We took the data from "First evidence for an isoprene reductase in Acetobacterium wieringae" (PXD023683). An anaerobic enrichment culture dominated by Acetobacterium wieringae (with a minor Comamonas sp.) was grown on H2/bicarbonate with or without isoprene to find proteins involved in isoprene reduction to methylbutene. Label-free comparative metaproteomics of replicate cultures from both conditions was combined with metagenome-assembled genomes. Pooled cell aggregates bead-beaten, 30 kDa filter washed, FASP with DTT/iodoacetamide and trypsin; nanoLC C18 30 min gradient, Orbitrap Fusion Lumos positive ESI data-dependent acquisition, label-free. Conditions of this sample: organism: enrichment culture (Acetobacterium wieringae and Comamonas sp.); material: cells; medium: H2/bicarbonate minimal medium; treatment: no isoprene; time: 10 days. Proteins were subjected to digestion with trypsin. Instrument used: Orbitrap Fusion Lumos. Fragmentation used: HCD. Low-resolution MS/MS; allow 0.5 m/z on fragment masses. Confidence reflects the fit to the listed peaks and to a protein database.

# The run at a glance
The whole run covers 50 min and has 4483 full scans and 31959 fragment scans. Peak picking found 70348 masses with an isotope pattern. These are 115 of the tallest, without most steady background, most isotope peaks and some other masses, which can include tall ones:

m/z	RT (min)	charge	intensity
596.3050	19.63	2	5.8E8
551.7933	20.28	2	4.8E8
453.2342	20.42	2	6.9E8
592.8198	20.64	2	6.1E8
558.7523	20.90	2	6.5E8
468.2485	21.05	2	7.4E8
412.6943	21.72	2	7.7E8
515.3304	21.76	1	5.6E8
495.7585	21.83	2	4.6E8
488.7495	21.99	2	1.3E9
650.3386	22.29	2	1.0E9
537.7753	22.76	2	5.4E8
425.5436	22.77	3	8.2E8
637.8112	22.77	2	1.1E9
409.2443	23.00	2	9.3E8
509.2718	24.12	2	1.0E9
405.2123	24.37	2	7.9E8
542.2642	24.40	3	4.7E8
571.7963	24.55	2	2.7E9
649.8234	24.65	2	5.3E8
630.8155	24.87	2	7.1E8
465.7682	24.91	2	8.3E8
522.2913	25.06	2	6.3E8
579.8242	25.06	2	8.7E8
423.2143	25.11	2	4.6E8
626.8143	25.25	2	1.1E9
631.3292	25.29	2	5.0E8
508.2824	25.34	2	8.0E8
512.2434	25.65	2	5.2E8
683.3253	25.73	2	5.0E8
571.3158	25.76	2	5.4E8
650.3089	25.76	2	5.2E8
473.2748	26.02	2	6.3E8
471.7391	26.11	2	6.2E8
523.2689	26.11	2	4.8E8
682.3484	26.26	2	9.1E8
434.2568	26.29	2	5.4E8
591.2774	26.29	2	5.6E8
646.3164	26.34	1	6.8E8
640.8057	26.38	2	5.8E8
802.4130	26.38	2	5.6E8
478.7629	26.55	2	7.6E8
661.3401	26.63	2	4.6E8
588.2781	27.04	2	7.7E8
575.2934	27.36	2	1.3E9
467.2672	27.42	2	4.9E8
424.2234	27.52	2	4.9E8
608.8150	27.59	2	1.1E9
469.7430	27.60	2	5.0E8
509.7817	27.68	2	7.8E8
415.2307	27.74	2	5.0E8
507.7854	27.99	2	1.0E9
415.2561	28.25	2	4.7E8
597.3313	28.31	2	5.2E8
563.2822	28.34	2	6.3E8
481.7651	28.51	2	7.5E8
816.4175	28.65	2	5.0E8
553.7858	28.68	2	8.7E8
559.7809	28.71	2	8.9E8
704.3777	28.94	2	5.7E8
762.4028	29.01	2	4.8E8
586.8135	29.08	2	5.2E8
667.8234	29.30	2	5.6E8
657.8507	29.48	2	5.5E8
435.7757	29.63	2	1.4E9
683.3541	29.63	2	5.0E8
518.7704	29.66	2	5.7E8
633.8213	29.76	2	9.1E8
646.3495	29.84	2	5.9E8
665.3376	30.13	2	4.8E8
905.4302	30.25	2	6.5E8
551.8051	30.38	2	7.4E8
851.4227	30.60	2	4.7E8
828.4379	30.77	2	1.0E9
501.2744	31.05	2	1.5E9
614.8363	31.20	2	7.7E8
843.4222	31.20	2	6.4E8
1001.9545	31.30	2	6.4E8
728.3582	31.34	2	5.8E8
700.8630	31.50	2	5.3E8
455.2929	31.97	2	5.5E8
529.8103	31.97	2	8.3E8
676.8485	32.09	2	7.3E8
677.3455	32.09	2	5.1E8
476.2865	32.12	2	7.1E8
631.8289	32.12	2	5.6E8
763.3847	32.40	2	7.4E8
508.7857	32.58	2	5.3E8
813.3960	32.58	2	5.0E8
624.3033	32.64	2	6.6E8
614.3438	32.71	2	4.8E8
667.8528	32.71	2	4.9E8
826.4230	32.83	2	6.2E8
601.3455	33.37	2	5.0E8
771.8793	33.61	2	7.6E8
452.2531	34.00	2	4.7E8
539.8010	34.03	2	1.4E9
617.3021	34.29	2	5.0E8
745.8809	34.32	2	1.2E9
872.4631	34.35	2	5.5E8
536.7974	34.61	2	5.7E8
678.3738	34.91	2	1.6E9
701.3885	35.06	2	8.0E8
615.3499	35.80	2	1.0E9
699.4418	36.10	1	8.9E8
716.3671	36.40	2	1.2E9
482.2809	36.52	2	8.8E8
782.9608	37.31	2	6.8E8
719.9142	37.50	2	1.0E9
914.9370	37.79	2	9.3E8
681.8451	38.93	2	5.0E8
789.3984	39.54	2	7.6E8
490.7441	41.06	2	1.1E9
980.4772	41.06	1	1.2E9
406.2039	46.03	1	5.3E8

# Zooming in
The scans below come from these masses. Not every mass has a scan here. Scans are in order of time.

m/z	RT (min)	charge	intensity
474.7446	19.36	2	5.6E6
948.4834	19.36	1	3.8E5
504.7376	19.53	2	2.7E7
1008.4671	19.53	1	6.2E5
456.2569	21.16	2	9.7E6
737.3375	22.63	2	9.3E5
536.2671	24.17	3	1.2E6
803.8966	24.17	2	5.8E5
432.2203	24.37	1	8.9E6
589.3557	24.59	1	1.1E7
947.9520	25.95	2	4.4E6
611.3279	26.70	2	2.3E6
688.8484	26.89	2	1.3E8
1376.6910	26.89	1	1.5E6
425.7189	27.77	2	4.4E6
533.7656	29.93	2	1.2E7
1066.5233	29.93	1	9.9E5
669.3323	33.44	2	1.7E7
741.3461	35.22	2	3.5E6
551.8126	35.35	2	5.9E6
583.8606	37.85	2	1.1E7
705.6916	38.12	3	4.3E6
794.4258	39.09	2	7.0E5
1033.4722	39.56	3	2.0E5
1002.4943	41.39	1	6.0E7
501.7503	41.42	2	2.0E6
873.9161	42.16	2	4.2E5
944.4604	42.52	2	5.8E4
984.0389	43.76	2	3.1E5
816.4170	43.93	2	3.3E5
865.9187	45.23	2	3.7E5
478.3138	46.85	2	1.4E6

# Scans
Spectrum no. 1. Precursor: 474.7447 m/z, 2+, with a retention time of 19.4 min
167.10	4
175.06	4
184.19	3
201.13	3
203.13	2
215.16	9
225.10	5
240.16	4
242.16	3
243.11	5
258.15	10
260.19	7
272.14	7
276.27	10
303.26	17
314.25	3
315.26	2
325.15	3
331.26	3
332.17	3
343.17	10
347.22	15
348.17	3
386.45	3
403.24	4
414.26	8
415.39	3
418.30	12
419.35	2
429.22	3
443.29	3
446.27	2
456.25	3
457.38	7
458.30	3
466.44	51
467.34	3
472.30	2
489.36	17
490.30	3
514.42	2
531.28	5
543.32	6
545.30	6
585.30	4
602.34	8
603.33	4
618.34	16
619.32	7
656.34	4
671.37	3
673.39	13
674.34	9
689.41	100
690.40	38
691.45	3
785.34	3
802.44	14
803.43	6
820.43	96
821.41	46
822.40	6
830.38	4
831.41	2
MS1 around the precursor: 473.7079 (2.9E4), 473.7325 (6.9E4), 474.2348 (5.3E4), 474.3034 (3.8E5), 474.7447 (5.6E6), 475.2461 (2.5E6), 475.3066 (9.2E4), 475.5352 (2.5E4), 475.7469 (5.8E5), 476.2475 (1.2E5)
Top candidate: KMAEAAAEK
Posterior probability: 0.99
Competing matches: none found
What each peak is: 242.16 is b2-H2O, 243.11 is b2-NH3, 258.15 is y2-H2O, 260.19 is b2, 276.27 is y2, 303.26 is a3, 314.25 is b3-NH3, 331.26 is b3, 347.22 is y3, 418.30 is y4, 419.35 is y4 iso1, 443.29 is b4-NH3, 472.30 is y5-NH3, 489.36 is y5, 490.30 is y5 iso1, 531.28 is b5, 585.30 is b6-NH3, 602.34 is b6, 603.33 is b6 iso1, 618.34 is y6, 619.32 is y6 iso1, 656.34 is b7-NH3, 671.37 is y7-H2O, 673.39 is b7, 689.41 is y7, 690.40 is y7 iso1, 785.34 is b8-NH3, 802.44 is b8, 820.43 is y8, 821.41 is y8 iso1

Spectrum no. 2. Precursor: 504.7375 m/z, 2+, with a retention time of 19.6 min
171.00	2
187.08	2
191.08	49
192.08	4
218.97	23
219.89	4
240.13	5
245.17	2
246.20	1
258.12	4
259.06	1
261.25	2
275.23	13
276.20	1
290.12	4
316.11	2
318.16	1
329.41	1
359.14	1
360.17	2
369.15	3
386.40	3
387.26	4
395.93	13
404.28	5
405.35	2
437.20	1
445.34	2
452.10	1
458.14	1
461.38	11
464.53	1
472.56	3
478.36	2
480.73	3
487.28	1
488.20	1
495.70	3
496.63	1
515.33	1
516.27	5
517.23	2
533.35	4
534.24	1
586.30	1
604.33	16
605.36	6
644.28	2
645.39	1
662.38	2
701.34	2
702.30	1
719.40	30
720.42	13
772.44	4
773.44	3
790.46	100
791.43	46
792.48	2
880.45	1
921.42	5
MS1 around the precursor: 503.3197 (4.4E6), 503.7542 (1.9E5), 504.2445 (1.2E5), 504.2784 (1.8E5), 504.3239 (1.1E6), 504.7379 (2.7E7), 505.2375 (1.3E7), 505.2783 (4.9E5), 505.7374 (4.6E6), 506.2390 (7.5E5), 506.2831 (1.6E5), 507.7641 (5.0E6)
Top candidate: SMADAEEKK
Posterior probability: 0.99
Competing matches: none found
What each peak is: 191.08 is a2, 218.97 is b2, 275.23 is y2, 290.12 is b3, 360.17 is y6++, 395.93 is y7++, 404.28 is y3, 461.38 is y8++, 516.27 is y4-NH3, 517.23 is y4-NH3 iso1, 533.35 is y4, 534.24 is y4 iso1, 604.33 is y5, 719.40 is y6, 720.42 is y6 iso1, 772.44 is y7-H2O, 790.46 is y7, 791.43 is y7 iso1, 921.42 is y8

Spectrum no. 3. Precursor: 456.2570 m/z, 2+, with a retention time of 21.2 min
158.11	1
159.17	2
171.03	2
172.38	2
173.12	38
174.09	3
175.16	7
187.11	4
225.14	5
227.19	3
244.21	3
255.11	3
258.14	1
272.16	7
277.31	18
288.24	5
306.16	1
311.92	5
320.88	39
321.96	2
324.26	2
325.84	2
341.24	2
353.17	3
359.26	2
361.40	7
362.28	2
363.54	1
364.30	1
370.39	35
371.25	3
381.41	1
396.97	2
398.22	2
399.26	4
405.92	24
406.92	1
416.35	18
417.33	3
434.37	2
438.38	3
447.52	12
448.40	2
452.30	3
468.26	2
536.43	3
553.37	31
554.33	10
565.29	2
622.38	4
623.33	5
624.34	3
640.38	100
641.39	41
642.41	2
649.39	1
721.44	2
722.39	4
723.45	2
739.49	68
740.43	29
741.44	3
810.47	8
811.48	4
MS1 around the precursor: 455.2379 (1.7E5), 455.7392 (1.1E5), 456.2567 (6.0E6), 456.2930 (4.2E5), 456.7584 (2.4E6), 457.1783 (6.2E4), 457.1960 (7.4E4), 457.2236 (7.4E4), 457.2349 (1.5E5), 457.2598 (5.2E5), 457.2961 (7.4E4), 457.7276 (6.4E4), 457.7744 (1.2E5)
Top candidate: TAVSHQLR
Posterior probability: 0.50
Competing matches: TAVSHQIR [0.50]
What each peak is (top candidate): 173.12 is b2, 175.16 is y1, 244.21 is a3, 272.16 is b3, 277.31 is y4++, 288.24 is y2, 320.88 is y5++, 359.26 is b4, 370.39 is y6++, 399.26 is y3-NH3, 405.92 is y7++, 416.35 is y3, 417.33 is y3 iso1, 447.52 is precursor-H2O++, 553.37 is y4, 554.33 is y4 iso1, 622.38 is y5-H2O, 623.33 is y5-NH3, 624.34 is b6, 640.38 is y5, 641.39 is y5 iso1, 722.39 is y6-NH3, 723.45 is y6-NH3 iso1, 739.49 is y6, 740.43 is y6 iso1, 810.47 is y7, 811.48 is y7 iso1

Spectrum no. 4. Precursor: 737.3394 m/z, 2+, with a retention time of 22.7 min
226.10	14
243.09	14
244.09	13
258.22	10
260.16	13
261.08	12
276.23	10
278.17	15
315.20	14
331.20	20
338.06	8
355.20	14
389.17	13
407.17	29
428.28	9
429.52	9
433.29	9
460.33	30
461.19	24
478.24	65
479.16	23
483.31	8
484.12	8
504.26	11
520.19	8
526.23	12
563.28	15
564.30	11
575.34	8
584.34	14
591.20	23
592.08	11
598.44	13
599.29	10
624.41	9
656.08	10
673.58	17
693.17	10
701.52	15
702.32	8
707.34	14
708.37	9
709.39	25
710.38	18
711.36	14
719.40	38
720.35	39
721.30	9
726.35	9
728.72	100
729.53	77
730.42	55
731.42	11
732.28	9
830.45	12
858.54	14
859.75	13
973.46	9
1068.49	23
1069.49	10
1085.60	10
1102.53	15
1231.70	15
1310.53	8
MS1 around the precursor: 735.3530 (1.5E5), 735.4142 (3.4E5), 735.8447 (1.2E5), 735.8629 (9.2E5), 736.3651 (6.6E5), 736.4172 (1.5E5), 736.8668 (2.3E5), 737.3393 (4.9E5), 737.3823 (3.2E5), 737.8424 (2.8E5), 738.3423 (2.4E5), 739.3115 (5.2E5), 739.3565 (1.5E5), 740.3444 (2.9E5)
Top candidate: QNEEDKPEDLEK
Posterior probability: 0.99
Competing matches: none found
What each peak is: 226.10 is b2-NH3, 243.09 is b2, 258.22 is y2-H2O, 276.23 is y2, 355.20 is b3-NH3, 389.17 is y3, 478.24 is y8-H2O++, 483.31 is b4-H2O, 504.26 is y4, 673.58 is y11++, 726.35 is b6-H2O, 728.72 is precursor-H2O++, 730.42 is y6, 731.42 is y6 iso1, 858.54 is y7, 973.46 is y8, 1068.49 is b9-NH3, 1069.49 is b9-NH3 iso1, 1085.60 is b9 or y9-NH3, 1102.53 is y9, 1231.70 is y10, 1310.53 is b11-NH3

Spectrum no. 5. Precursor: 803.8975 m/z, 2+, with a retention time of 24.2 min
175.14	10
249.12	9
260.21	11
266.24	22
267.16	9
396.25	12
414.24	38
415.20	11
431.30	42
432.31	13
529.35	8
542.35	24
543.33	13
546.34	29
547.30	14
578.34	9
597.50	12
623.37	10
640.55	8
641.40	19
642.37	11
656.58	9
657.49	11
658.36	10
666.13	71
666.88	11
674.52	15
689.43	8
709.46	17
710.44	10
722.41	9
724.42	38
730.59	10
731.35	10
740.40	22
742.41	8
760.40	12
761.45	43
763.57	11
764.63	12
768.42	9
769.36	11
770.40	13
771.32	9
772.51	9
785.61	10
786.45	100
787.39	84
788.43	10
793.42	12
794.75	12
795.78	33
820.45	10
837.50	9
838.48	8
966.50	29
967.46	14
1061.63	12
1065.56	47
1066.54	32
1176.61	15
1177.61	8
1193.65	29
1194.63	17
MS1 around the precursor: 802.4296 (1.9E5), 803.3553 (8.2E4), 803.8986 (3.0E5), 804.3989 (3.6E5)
Top candidate: FEHKVEQYN[Deamidated]GNLK
Posterior probability: 0.95
Competing matches: none found
What each peak is: 249.12 is a2, 260.21 is y2, 396.25 is b3-H2O, 414.24 is b3, 415.20 is b3 iso1, 431.30 is y4, 432.31 is y4 iso1, 529.35 is y5-NH3, 542.35 is b4, 546.34 is y5, 597.50 is y10++, 623.37 is b5-H2O, 641.40 is b5, 642.37 is b5 iso1, 666.13 is y11++, 674.52 is b11++, 709.46 is y6, 710.44 is y6 iso1, 730.59 is y12++, 742.41 is a6, 770.40 is b6, 795.78 is precursor-NH3++, 820.45 is y7-NH3, 837.50 is y7, 966.50 is y8, 967.46 is y8 iso1, 1061.63 is b8, 1065.56 is y9, 1066.54 is y9 iso1, 1176.61 is b9, 1177.61 is b9 iso1, 1193.65 is y10, 1194.63 is y10 iso1

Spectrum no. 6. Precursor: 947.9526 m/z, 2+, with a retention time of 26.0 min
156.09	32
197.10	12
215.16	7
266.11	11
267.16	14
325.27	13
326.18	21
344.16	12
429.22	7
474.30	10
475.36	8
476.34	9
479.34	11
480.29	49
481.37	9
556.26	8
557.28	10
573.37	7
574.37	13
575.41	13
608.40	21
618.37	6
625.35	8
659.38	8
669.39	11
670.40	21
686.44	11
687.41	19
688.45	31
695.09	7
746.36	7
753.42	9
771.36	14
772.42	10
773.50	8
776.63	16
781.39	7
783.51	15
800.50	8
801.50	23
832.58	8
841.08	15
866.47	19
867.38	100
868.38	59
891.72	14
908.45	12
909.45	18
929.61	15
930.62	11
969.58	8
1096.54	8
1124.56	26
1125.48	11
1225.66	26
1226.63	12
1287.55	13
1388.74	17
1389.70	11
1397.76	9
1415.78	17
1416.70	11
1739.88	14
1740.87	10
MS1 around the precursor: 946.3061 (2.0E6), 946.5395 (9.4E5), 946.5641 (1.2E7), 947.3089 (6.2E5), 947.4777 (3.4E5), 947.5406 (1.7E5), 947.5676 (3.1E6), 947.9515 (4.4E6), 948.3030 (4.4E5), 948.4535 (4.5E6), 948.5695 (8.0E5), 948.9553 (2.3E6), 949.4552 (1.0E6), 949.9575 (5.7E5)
Top candidate: LTEYYTSEHYKPVQH
Posterior probability: 0.99
Competing matches: none found
What each peak is: 156.09 is y1, 197.10 is b2-H2O, 215.16 is b2, 266.11 is y2-H2O, 267.16 is y2-NH3, 326.18 is b3-H2O, 344.16 is b3, 479.34 is a4, 480.29 is y4, 481.37 is y4 iso1, 608.40 is y5, 670.40 is b5, 695.09 is y11++, 753.42 is b6-H2O or y6-H2O, 771.36 is b6 or y6, 776.63 is y12++, 841.08 is y13++, 891.72 is y14++, 908.45 is y7, 969.58 is b8-H2O, 1096.54 is a9, 1124.56 is y9 or b9, 1225.66 is y10, 1226.63 is y10 iso1, 1287.55 is b10, 1388.74 is y11, 1389.70 is y11 iso1, 1397.76 is b11-H2O, 1415.78 is b11, 1416.70 is b11 iso1, 1739.88 is b14, 1740.87 is b14 iso1

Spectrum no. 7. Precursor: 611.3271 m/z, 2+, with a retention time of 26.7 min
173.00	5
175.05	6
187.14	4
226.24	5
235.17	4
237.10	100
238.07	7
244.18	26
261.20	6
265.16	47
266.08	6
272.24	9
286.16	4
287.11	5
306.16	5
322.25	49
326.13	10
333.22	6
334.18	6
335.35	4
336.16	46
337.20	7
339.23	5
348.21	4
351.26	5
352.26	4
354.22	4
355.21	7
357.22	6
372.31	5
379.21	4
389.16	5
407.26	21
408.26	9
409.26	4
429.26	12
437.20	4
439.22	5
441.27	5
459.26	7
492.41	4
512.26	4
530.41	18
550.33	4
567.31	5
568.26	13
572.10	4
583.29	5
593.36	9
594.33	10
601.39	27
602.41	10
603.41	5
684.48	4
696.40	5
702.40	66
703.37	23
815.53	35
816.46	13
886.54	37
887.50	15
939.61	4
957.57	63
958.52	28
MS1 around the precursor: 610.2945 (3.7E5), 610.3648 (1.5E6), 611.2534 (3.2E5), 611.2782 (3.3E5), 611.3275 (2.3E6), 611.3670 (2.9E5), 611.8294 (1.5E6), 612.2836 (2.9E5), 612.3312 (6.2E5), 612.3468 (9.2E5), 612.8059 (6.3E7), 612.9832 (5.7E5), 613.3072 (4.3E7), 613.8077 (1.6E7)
Top candidate: TYAAITATGQPK
Posterior probability: 0.99
Competing matches: none found
What each peak is: 226.24 is y2-H2O, 237.10 is a2, 244.18 is y2, 265.16 is b2, 336.16 is b3, 354.22 is y3-H2O, 355.21 is y3-NH3, 372.31 is y3, 379.21 is a4, 389.16 is b4-H2O, 407.26 is b4, 429.26 is y4, 492.41 is a5, 512.26 is y5-H2O, 530.41 is y5, 583.29 is y6-H2O, 593.36 is a6, 601.39 is y6, 684.48 is y7-H2O, 702.40 is y7, 703.37 is y7 iso1, 815.53 is y8, 816.46 is y8 iso1, 886.54 is y9, 887.50 is y9 iso1, 939.61 is y10-H2O, 957.57 is y10, 958.52 is y10 iso1

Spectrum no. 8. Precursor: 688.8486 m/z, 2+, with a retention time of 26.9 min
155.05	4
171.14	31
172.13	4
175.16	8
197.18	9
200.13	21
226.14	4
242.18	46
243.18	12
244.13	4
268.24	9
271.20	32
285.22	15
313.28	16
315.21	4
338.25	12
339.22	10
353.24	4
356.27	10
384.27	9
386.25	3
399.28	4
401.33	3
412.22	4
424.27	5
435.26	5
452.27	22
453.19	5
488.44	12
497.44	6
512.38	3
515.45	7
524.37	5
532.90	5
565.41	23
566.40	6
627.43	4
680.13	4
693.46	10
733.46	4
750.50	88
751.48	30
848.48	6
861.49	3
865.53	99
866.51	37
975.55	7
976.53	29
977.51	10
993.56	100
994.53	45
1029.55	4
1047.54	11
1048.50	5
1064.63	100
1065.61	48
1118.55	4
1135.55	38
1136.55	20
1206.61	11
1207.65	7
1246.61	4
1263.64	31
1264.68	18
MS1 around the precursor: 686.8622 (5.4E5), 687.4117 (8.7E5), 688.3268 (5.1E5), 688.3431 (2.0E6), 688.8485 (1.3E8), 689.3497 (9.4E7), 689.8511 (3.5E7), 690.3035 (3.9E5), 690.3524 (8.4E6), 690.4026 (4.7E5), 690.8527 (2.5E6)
Top candidate: IGAAAQDGQLNYR
Posterior probability: 0.99
Competing matches: none found
What each peak is: 171.14 is b2, 175.16 is y1, 242.18 is b3, 285.22 is a4, 313.28 is b4, 338.25 is y2, 356.27 is a5, 384.27 is b5, 424.27 is y7-H2O++, 435.26 is y3-NH3, 452.27 is y3, 453.19 is y3 iso1, 488.44 is y8-H2O++, 497.44 is y8++, 512.38 is b6, 532.90 is y9++, 565.41 is y4, 566.40 is y4 iso1, 627.43 is b7, 680.13 is precursor-H2O++, 693.46 is y5, 733.46 is y6-NH3, 750.50 is y6, 751.48 is y6 iso1, 848.48 is y7-NH3, 865.53 is y7, 866.51 is y7 iso1, 975.55 is y8-H2O, 976.53 is y8-NH3, 977.51 is y8-NH3 iso1, 993.56 is y8, 994.53 is y8 iso1, 1047.54 is y9-NH3, 1048.50 is y9-NH3 iso1, 1064.63 is y9, 1065.61 is y9 iso1, 1118.55 is y10-NH3, 1135.55 is y10, 1136.55 is y10 iso1, 1206.61 is y11, 1207.65 is y11 iso1, 1246.61 is y12-NH3, 1263.64 is y12, 1264.68 is y12 iso1

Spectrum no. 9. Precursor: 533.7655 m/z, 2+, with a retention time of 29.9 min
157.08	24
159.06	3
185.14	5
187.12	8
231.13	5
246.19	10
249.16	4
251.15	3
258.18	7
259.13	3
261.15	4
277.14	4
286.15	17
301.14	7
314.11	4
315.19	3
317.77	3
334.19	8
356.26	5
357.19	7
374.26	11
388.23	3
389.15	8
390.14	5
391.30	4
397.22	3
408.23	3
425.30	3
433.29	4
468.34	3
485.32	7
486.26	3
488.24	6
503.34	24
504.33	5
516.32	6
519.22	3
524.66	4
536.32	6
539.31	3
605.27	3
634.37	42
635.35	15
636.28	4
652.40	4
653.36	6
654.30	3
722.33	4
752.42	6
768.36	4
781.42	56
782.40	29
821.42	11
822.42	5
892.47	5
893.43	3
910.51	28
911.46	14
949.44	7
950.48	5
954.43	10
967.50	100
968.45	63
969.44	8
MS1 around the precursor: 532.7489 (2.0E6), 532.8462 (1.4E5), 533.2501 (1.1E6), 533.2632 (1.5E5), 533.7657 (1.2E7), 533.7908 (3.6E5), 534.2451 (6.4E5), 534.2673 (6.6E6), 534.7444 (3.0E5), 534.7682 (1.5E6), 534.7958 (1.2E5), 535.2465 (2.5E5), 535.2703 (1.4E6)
Top candidate: VGEFMEQVK
Posterior probability: 0.99
Competing matches: none found
What each peak is: 157.08 is b2, 246.19 is y2, 258.18 is a3, 286.15 is b3, 356.26 is y3-H2O, 374.26 is y3, 433.29 is b4, 485.32 is y4-H2O, 503.34 is y4, 504.33 is y4 iso1, 536.32 is a5, 634.37 is y5, 635.35 is y5 iso1, 781.42 is y6, 782.40 is y6 iso1, 821.42 is b7, 822.42 is b7 iso1, 910.51 is y7, 911.46 is y7 iso1, 949.44 is y8-H2O, 967.50 is y8, 968.45 is y8 iso1

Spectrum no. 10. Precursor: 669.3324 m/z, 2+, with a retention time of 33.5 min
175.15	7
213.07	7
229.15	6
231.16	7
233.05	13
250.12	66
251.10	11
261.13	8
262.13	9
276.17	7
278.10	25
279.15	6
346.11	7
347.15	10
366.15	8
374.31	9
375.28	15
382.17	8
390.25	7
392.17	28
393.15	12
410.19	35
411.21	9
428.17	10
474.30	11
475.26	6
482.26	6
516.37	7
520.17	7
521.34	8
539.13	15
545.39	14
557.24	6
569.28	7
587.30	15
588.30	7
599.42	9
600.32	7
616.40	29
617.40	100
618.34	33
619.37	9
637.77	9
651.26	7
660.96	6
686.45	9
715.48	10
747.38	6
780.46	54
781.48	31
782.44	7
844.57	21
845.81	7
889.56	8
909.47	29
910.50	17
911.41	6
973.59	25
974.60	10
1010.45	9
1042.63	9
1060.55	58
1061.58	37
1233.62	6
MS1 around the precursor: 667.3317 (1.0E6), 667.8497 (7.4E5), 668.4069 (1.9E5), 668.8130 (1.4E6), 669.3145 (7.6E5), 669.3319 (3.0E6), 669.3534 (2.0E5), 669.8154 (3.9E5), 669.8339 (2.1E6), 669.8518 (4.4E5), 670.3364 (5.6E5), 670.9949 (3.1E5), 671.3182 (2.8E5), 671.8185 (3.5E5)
Top candidate: NYSEEVAAVIDK
Posterior probability: 0.99
Competing matches: none found
What each peak is: 250.12 is a2, 261.13 is b2-NH3, 262.13 is y2, 278.10 is b2, 347.15 is b3-H2O, 375.28 is y3, 474.30 is y4, 545.39 is y5, 599.42 is y6-NH3, 616.40 is y6, 715.48 is y7, 844.57 is y8, 973.59 is y9, 974.60 is y9 iso1, 1042.63 is y10-H2O, 1060.55 is y10, 1061.58 is y10 iso1

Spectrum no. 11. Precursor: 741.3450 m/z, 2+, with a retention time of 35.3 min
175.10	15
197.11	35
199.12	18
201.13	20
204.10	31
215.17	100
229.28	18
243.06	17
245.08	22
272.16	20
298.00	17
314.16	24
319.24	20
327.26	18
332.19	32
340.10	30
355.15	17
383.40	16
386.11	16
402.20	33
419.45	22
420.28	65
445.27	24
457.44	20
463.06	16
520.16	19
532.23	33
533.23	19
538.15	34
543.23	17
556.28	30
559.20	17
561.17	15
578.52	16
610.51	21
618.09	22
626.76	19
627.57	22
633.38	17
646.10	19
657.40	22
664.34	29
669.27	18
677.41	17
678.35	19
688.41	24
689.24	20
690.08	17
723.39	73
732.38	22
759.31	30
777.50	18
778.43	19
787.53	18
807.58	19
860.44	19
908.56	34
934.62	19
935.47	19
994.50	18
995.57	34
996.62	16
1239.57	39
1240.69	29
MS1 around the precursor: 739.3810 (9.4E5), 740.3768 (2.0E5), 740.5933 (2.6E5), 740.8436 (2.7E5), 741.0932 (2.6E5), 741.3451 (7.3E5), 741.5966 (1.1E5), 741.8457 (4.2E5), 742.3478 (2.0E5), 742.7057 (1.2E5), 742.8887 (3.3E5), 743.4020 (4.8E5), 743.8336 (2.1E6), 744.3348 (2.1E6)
Top candidate: EIDESMLMITN[Deamidated]GK
Posterior probability: 0.99
Competing matches: none found
What each peak is: 204.10 is y2, 215.17 is a2, 243.06 is b2, 319.24 is y3, 340.10 is b3-H2O, 402.20 is y4-H2O, 420.28 is y4, 556.28 is b5-H2O, 664.34 is y6, 732.38 is precursor-H2O++, 777.50 is y7, 908.56 is y8, 995.57 is y9, 996.62 is y9 iso1, 1239.57 is y11, 1240.69 is y11 iso1

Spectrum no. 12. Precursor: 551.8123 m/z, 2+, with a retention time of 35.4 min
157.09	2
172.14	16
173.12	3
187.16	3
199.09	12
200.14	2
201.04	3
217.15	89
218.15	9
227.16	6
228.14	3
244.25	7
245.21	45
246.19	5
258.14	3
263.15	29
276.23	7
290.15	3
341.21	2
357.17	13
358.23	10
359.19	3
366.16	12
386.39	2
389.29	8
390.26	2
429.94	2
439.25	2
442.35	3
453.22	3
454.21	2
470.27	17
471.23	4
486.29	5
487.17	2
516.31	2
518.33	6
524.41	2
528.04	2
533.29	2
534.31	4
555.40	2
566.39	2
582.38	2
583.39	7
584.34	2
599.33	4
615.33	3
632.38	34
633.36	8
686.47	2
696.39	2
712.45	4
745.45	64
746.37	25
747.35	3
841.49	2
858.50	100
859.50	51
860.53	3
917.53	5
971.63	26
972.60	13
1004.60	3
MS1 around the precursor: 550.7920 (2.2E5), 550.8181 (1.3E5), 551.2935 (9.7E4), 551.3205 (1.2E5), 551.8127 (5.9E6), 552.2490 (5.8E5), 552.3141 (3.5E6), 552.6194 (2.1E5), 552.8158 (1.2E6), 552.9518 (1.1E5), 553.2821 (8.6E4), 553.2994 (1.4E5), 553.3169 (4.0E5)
Top candidate: MLIINEIEK
Posterior probability: 0.99
Competing matches: none found
What each peak is: 217.15 is a2, 227.16 is b2-H2O, 245.21 is b2, 258.14 is y2-H2O, 276.23 is y2, 358.23 is b3, 359.19 is b3 iso1, 389.29 is y3, 390.26 is y3 iso1, 429.94 is y7++, 486.29 is y8++, 518.33 is y4, 615.33 is y5-NH3, 632.38 is y5, 633.36 is y5 iso1, 696.39 is b6-H2O, 745.45 is y6, 746.37 is y6 iso1, 841.49 is y7-NH3, 858.50 is y7, 859.50 is y7 iso1, 971.63 is y8, 972.60 is y8 iso1

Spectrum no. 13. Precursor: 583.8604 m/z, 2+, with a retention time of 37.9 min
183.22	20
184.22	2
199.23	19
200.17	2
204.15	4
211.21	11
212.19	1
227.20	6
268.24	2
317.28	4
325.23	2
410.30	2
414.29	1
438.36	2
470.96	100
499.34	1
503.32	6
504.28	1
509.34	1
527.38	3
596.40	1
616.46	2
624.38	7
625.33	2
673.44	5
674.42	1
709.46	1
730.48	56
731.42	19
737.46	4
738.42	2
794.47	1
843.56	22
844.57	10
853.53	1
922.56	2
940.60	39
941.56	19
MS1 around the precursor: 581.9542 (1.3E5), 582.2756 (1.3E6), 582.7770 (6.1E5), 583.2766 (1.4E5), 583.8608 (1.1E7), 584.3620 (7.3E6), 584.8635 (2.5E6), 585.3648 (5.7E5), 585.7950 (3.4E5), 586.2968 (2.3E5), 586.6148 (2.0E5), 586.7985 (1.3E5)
Top candidate: LIPLGGLGEIGK
Posterior probability: 0.99
Competing matches: none found
What each peak is: 199.23 is a2, 204.15 is y2, 227.20 is b2, 317.28 is y3, 470.96 is y10++, 503.32 is y5, 504.28 is y5 iso1, 527.38 is y11++, 673.44 is y7, 674.42 is y7 iso1, 730.48 is y8, 731.42 is y8 iso1, 843.56 is y9, 844.57 is y9 iso1, 940.60 is y10, 941.56 is y10 iso1

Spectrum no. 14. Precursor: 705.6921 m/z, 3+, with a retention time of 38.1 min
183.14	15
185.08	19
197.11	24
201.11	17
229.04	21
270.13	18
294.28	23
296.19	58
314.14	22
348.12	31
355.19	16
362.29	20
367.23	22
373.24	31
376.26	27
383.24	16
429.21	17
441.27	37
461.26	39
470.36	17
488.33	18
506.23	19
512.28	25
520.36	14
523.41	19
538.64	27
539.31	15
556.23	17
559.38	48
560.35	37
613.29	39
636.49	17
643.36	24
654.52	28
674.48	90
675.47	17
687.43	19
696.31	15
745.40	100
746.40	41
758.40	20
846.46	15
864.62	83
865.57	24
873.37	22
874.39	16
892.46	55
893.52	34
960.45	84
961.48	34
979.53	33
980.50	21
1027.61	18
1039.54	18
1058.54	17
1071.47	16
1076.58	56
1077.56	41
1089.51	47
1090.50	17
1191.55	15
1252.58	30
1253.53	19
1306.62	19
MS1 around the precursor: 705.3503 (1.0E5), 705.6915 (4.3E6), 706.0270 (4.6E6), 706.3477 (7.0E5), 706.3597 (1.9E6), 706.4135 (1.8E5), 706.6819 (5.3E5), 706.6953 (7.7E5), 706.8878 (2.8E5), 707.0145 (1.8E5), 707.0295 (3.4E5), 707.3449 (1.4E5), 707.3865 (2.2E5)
Top candidate: ITVIGPDIDDPSFADADVVR
Posterior probability: 0.99
Competing matches: none found
What each peak is: 197.11 is b2-H2O, 296.19 is b3-H2O, 314.14 is b3, 355.19 is y3-H2O, 373.24 is y3, 470.36 is y4-H2O, 488.33 is y4, 520.36 is b10++, 559.38 is y5, 674.48 is y6, 675.47 is y6 iso1, 696.31 is b7, 745.40 is y7, 746.40 is y7 iso1, 892.46 is y8, 893.52 is y8 iso1, 979.53 is y9, 980.50 is y9 iso1, 1039.54 is b10, 1058.54 is y10-H2O, 1076.58 is y10, 1077.56 is y10 iso1, 1191.55 is y11, 1306.62 is y12

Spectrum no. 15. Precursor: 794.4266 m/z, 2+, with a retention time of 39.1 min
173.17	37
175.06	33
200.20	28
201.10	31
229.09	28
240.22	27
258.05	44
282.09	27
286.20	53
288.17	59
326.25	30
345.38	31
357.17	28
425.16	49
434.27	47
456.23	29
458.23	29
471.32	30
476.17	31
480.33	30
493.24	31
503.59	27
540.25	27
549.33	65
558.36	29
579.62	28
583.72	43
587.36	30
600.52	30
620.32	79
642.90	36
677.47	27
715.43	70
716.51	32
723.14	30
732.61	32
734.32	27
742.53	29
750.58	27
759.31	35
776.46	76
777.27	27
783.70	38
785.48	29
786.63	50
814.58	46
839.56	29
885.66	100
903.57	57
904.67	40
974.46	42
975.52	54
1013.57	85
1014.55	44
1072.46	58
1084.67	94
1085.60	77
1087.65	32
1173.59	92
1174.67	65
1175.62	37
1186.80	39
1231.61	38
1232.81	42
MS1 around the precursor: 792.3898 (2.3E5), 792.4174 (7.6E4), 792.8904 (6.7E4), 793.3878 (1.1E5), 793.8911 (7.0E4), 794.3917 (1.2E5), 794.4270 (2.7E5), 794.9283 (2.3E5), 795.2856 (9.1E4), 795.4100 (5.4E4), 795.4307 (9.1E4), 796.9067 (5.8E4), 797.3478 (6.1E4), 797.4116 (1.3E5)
Top candidate: VGEAFAQAVQEIGLR
Posterior probability: 0.99
Competing matches: none found
What each peak is: 175.06 is y1, 258.05 is a3, 286.20 is b3, 288.17 is y2, 345.38 is y3, 357.17 is b4, 458.23 is y4, 558.36 is b6-NH3, 587.36 is y5, 715.43 is y6, 716.51 is y6 iso1, 785.48 is precursor-H2O++, 814.58 is y7, 885.66 is y8, 1013.57 is y9, 1014.55 is y9 iso1, 1084.67 is y10, 1085.60 is y10 iso1, 1231.61 is y11

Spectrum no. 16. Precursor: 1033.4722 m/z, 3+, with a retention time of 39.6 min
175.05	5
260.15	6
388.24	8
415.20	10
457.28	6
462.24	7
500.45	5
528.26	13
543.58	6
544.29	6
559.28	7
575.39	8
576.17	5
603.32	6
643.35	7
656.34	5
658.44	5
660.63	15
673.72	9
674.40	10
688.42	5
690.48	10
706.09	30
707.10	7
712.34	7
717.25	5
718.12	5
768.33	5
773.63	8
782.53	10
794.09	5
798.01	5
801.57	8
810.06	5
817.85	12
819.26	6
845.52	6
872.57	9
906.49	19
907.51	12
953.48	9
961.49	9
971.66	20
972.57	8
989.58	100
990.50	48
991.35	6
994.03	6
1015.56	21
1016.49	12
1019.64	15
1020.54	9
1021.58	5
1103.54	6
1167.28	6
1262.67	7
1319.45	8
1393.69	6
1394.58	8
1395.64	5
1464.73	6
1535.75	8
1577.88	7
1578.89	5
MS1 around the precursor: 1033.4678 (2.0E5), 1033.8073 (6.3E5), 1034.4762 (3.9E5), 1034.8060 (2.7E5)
Top candidate: KEAQSGNEQMSEMLAAMDQISESSQGIAK
Posterior probability: 0.98
Competing matches: none found
What each peak is: 388.24 is y4, 457.28 is b4, 544.29 is b5, 603.32 is y6, 660.63 is b12++, 690.48 is y7, 768.33 is y15++, 782.53 is b14++, 801.57 is y8-H2O, 817.85 is b15++, 906.49 is y9, 907.51 is y9 iso1, 989.58 is y19-H2O++, 1019.64 is y10, 1020.54 is y10 iso1, 1103.54 is b10, 1262.67 is y12, 1393.69 is y13, 1464.73 is y14, 1535.75 is y15

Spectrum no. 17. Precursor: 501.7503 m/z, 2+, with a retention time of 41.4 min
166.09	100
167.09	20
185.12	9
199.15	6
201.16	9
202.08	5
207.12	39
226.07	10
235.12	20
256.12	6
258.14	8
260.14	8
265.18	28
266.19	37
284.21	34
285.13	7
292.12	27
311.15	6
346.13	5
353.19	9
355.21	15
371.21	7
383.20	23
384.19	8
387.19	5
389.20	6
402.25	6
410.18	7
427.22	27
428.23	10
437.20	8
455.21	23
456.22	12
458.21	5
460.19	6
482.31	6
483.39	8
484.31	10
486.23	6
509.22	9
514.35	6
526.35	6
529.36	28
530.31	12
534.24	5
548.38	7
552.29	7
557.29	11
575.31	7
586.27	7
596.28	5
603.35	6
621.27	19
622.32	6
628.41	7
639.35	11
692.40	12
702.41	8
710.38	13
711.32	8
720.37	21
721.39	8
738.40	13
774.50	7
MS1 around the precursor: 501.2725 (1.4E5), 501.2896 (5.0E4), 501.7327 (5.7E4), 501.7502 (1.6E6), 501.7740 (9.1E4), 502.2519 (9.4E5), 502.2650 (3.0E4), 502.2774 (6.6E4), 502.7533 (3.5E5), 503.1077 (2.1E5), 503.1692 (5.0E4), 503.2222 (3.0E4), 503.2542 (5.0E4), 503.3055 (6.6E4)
Top candidate: SFGYPSVVF
Posterior probability: 0.99
Competing matches: none found
What each peak is: 166.09 is y1, 207.12 is a2, 235.12 is b2, 265.18 is y2, 292.12 is b3, 346.13 is y3-H2O, 427.22 is a4, 437.20 is b4-H2O, 455.21 is b4, 534.24 is b5-H2O, 548.38 is y5, 552.29 is b5, 621.27 is b6-H2O, 622.32 is b6-H2O iso1, 639.35 is b6, 710.38 is a7, 720.37 is b7-H2O, 721.39 is b7-H2O iso1, 738.40 is b7

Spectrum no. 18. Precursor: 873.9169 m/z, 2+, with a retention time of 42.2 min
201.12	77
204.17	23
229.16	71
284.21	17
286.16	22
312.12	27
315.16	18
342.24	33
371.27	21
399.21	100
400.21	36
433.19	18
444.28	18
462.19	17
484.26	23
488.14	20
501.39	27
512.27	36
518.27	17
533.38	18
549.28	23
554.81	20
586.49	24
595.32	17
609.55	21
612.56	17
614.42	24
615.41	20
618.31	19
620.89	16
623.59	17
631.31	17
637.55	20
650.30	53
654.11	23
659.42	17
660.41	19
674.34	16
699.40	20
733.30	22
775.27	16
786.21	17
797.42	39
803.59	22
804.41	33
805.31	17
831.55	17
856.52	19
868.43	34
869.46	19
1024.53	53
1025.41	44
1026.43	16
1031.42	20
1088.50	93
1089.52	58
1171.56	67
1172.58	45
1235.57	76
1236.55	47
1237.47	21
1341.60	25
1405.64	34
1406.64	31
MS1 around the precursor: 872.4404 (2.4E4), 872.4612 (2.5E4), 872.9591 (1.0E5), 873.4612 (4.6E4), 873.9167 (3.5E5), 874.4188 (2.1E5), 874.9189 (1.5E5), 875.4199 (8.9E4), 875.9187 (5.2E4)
Top candidate: DLLGLFGYAM[Oxidation]TSEEGK
Posterior probability: 0.99
Competing matches: none found
What each peak is: 201.12 is a2, 204.17 is y2, 229.16 is b2, 315.16 is y3-H2O, 342.24 is b3, 371.27 is a4, 399.21 is b4, 400.21 is b4 iso1, 444.28 is y4-H2O, 462.19 is y4, 484.26 is a5, 512.27 is b5, 549.28 is y5, 618.31 is y11++, 650.30 is y6, 659.42 is b6, 797.42 is y7, 868.43 is y8, 869.46 is y8 iso1, 1031.42 is y9, 1088.50 is y10, 1089.52 is y10 iso1, 1235.57 is y11, 1236.55 is y11 iso1, 1405.64 is y13, 1406.64 is y13 iso1

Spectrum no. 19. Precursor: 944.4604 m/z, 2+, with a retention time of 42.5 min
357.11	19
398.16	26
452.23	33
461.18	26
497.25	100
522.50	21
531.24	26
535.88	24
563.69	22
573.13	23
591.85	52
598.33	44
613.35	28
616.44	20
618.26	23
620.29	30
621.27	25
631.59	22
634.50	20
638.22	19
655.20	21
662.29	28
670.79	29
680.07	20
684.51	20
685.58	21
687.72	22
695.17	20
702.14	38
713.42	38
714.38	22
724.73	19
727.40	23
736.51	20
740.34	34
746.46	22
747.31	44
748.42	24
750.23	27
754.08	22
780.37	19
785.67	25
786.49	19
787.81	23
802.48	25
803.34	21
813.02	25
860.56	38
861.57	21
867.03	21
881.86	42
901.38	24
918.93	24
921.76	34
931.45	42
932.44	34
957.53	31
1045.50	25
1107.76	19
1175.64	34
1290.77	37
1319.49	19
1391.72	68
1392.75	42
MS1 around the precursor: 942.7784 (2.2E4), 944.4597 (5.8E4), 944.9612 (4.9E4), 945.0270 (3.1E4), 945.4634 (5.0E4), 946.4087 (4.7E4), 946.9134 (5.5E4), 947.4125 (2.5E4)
Top candidate: [Gln->pyro-Glu]-QATNVTDMLAIESELNR
Posterior probability: 0.99
Competing matches: none found
What each peak is: 398.16 is b4, 497.25 is b5, 531.24 is y4, 598.33 is b6, 618.26 is y5, 713.42 is b7, 714.38 is b7 iso1, 747.31 is y6, 748.42 is y6 iso1, 860.56 is y7, 861.57 is y7 iso1, 931.45 is y8, 957.53 is b9, 1175.64 is y10, 1290.77 is y11, 1391.72 is y12, 1392.75 is y12 iso1

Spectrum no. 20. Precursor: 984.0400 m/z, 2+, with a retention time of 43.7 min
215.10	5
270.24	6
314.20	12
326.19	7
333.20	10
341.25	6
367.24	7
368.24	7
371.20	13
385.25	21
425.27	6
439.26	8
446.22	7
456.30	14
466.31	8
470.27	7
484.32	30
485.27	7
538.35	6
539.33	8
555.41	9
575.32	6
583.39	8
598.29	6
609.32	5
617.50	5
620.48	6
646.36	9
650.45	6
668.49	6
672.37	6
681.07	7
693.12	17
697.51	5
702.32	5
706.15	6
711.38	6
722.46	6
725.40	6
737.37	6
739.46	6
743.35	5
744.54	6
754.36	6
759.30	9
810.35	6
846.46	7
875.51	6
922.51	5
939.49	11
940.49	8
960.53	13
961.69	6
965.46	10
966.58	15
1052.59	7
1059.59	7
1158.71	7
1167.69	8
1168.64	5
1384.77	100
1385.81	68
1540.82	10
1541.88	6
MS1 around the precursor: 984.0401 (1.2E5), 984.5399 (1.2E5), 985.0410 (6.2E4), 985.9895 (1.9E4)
Top candidate: VDVLGVPEVVNSLAELDAK
Posterior probability: 0.99
Competing matches: none found
What each peak is: 215.10 is b2, 314.20 is b3, 333.20 is y3, 446.22 is y4, 456.30 is a5, 466.31 is b5-H2O, 484.32 is b5, 485.27 is b5 iso1, 555.41 is a6, 575.32 is y5, 583.39 is b6, 646.36 is y6, 693.12 is y13++, 759.30 is y7, 846.46 is y8, 960.53 is y9, 961.69 is y9 iso1, 1059.59 is y10, 1158.71 is y11, 1384.77 is y13, 1385.81 is y13 iso1, 1540.82 is y15, 1541.88 is y15 iso1

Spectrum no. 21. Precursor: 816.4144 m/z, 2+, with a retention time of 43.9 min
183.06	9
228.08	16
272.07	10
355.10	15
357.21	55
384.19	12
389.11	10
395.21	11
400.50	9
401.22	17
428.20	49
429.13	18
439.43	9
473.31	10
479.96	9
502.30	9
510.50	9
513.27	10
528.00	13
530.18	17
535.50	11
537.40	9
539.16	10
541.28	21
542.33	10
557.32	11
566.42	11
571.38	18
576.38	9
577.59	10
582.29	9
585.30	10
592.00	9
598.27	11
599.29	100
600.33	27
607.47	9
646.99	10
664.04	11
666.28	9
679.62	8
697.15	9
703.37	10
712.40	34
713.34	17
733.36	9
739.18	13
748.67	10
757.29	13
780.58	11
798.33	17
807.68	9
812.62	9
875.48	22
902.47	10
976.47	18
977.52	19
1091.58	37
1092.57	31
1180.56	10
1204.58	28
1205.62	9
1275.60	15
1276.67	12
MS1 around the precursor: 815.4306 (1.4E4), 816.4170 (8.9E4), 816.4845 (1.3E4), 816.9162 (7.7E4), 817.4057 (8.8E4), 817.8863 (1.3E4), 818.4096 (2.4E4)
Top candidate: [Carbamyl]-LAEALDTYIPTPER
Posterior probability: 0.90
Competing matches: none found
What each peak is: 228.08 is b2, 357.21 is b3, 384.19 is y3-NH3, 401.22 is y3, 428.20 is b4, 429.13 is b4 iso1, 502.30 is y4, 513.27 is a5, 541.28 is b5, 542.33 is b5 iso1, 582.29 is y5-NH3, 599.29 is y5, 600.33 is y5 iso1, 712.40 is y6, 713.34 is y6 iso1, 757.29 is b7, 807.68 is precursor-H2O++, 875.48 is y7, 902.47 is b8-H2O, 976.47 is y8, 1091.58 is y9, 1092.57 is y9 iso1, 1204.58 is y10, 1205.62 is y10 iso1, 1275.60 is y11, 1276.67 is y11 iso1

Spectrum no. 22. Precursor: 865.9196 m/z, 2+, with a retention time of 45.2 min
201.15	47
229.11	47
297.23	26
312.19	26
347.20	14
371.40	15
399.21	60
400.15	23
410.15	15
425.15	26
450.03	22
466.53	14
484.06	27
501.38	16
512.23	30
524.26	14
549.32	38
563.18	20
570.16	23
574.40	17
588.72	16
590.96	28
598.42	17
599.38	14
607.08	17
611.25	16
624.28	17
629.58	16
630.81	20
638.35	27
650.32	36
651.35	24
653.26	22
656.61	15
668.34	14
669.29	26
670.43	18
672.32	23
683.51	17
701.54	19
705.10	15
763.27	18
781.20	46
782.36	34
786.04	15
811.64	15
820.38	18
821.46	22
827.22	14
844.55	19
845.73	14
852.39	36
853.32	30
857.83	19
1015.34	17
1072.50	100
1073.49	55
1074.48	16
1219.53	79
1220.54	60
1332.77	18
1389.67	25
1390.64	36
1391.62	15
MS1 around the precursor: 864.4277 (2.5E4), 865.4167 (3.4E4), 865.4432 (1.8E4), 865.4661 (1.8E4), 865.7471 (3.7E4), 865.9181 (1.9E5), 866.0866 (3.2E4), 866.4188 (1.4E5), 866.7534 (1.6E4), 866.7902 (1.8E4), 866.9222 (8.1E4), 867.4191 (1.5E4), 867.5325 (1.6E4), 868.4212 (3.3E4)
Compared with scan 18, the neutral mass is about 15.99 Da lighter. The peaks in common include scan 18's b2, b4, b5, y5 and y6. Shifted by that mass: scan 18's y7 to 781.20, y8 to 852.39, y9 to 1015.34, y10 to 1072.50, y11 to 1219.53.
Top candidate: DLLGLFGYAMTSEEGK
Posterior probability: 0.99
Competing matches: none found
What each peak is: 201.15 is a2, 229.11 is b2, 399.21 is b4, 512.23 is b5, 549.32 is y5, 650.32 is y6, 781.20 is y7, 852.39 is y8, 1015.34 is y9, 1072.50 is y10, 1073.49 is y10 iso1, 1219.53 is y11, 1220.54 is y11 iso1, 1332.77 is y12, 1389.67 is y13

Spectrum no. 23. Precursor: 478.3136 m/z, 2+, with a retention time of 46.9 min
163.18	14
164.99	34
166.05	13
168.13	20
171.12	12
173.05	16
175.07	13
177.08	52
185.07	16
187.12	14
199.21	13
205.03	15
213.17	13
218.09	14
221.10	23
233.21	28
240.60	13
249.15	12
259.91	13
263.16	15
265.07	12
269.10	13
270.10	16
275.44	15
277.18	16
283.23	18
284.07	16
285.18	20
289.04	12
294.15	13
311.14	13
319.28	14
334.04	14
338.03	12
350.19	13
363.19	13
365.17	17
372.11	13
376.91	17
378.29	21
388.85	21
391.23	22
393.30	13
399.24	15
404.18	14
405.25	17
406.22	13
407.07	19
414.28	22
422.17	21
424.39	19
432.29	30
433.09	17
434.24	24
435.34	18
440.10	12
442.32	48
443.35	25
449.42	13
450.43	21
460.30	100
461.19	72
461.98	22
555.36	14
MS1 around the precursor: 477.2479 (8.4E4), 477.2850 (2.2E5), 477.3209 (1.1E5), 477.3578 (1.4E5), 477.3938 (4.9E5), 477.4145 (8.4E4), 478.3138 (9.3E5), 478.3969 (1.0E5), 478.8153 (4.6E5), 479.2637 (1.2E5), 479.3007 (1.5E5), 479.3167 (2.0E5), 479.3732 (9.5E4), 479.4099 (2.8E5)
Top candidate: unknown

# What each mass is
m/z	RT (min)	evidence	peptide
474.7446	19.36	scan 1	KMAEAAAEK
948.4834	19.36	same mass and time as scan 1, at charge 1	KMAEAAAEK
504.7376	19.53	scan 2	SMADAEEKK
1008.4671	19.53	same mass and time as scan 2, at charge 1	SMADAEEKK
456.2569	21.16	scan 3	TAVSHQLR (I or L uncertain)
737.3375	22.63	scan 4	QNEEDKPEDLEK
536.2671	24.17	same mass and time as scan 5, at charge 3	FEHKVEQYN[Deamidated]GNLK
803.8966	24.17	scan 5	FEHKVEQYN[Deamidated]GNLK
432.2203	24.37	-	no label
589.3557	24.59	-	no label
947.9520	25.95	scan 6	LTEYYTSEHYKPVQH
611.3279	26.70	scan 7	TYAAITATGQPK
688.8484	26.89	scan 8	IGAAAQDGQLNYR
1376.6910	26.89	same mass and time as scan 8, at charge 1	IGAAAQDGQLNYR
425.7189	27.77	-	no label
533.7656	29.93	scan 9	VGEFMEQVK
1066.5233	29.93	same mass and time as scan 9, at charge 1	VGEFMEQVK
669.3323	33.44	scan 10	NYSEEVAAVIDK
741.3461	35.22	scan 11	EIDESMLMITN[Deamidated]GK
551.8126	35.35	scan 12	MLIINEIEK
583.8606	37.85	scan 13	LIPLGGLGEIGK
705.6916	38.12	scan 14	ITVIGPDIDDPSFADADVVR
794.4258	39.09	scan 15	VGEAFAQAVQEIGLR
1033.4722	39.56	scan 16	KEAQSGNEQMSEMLAAMDQISESSQGIAK
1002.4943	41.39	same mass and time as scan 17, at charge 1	SFGYPSVVF
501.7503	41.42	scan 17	SFGYPSVVF
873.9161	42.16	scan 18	DLLGLFGYAM[Oxidation]TSEEGK
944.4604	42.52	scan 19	[Gln->pyro-Glu]-QATNVTDMLAIESELNR
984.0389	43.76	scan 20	VDVLGVPEVVNSLAELDAK
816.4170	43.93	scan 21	[Carbamyl]-LAEALDTYIPTPER
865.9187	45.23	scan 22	DLLGLFGYAMTSEEGK
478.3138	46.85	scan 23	no label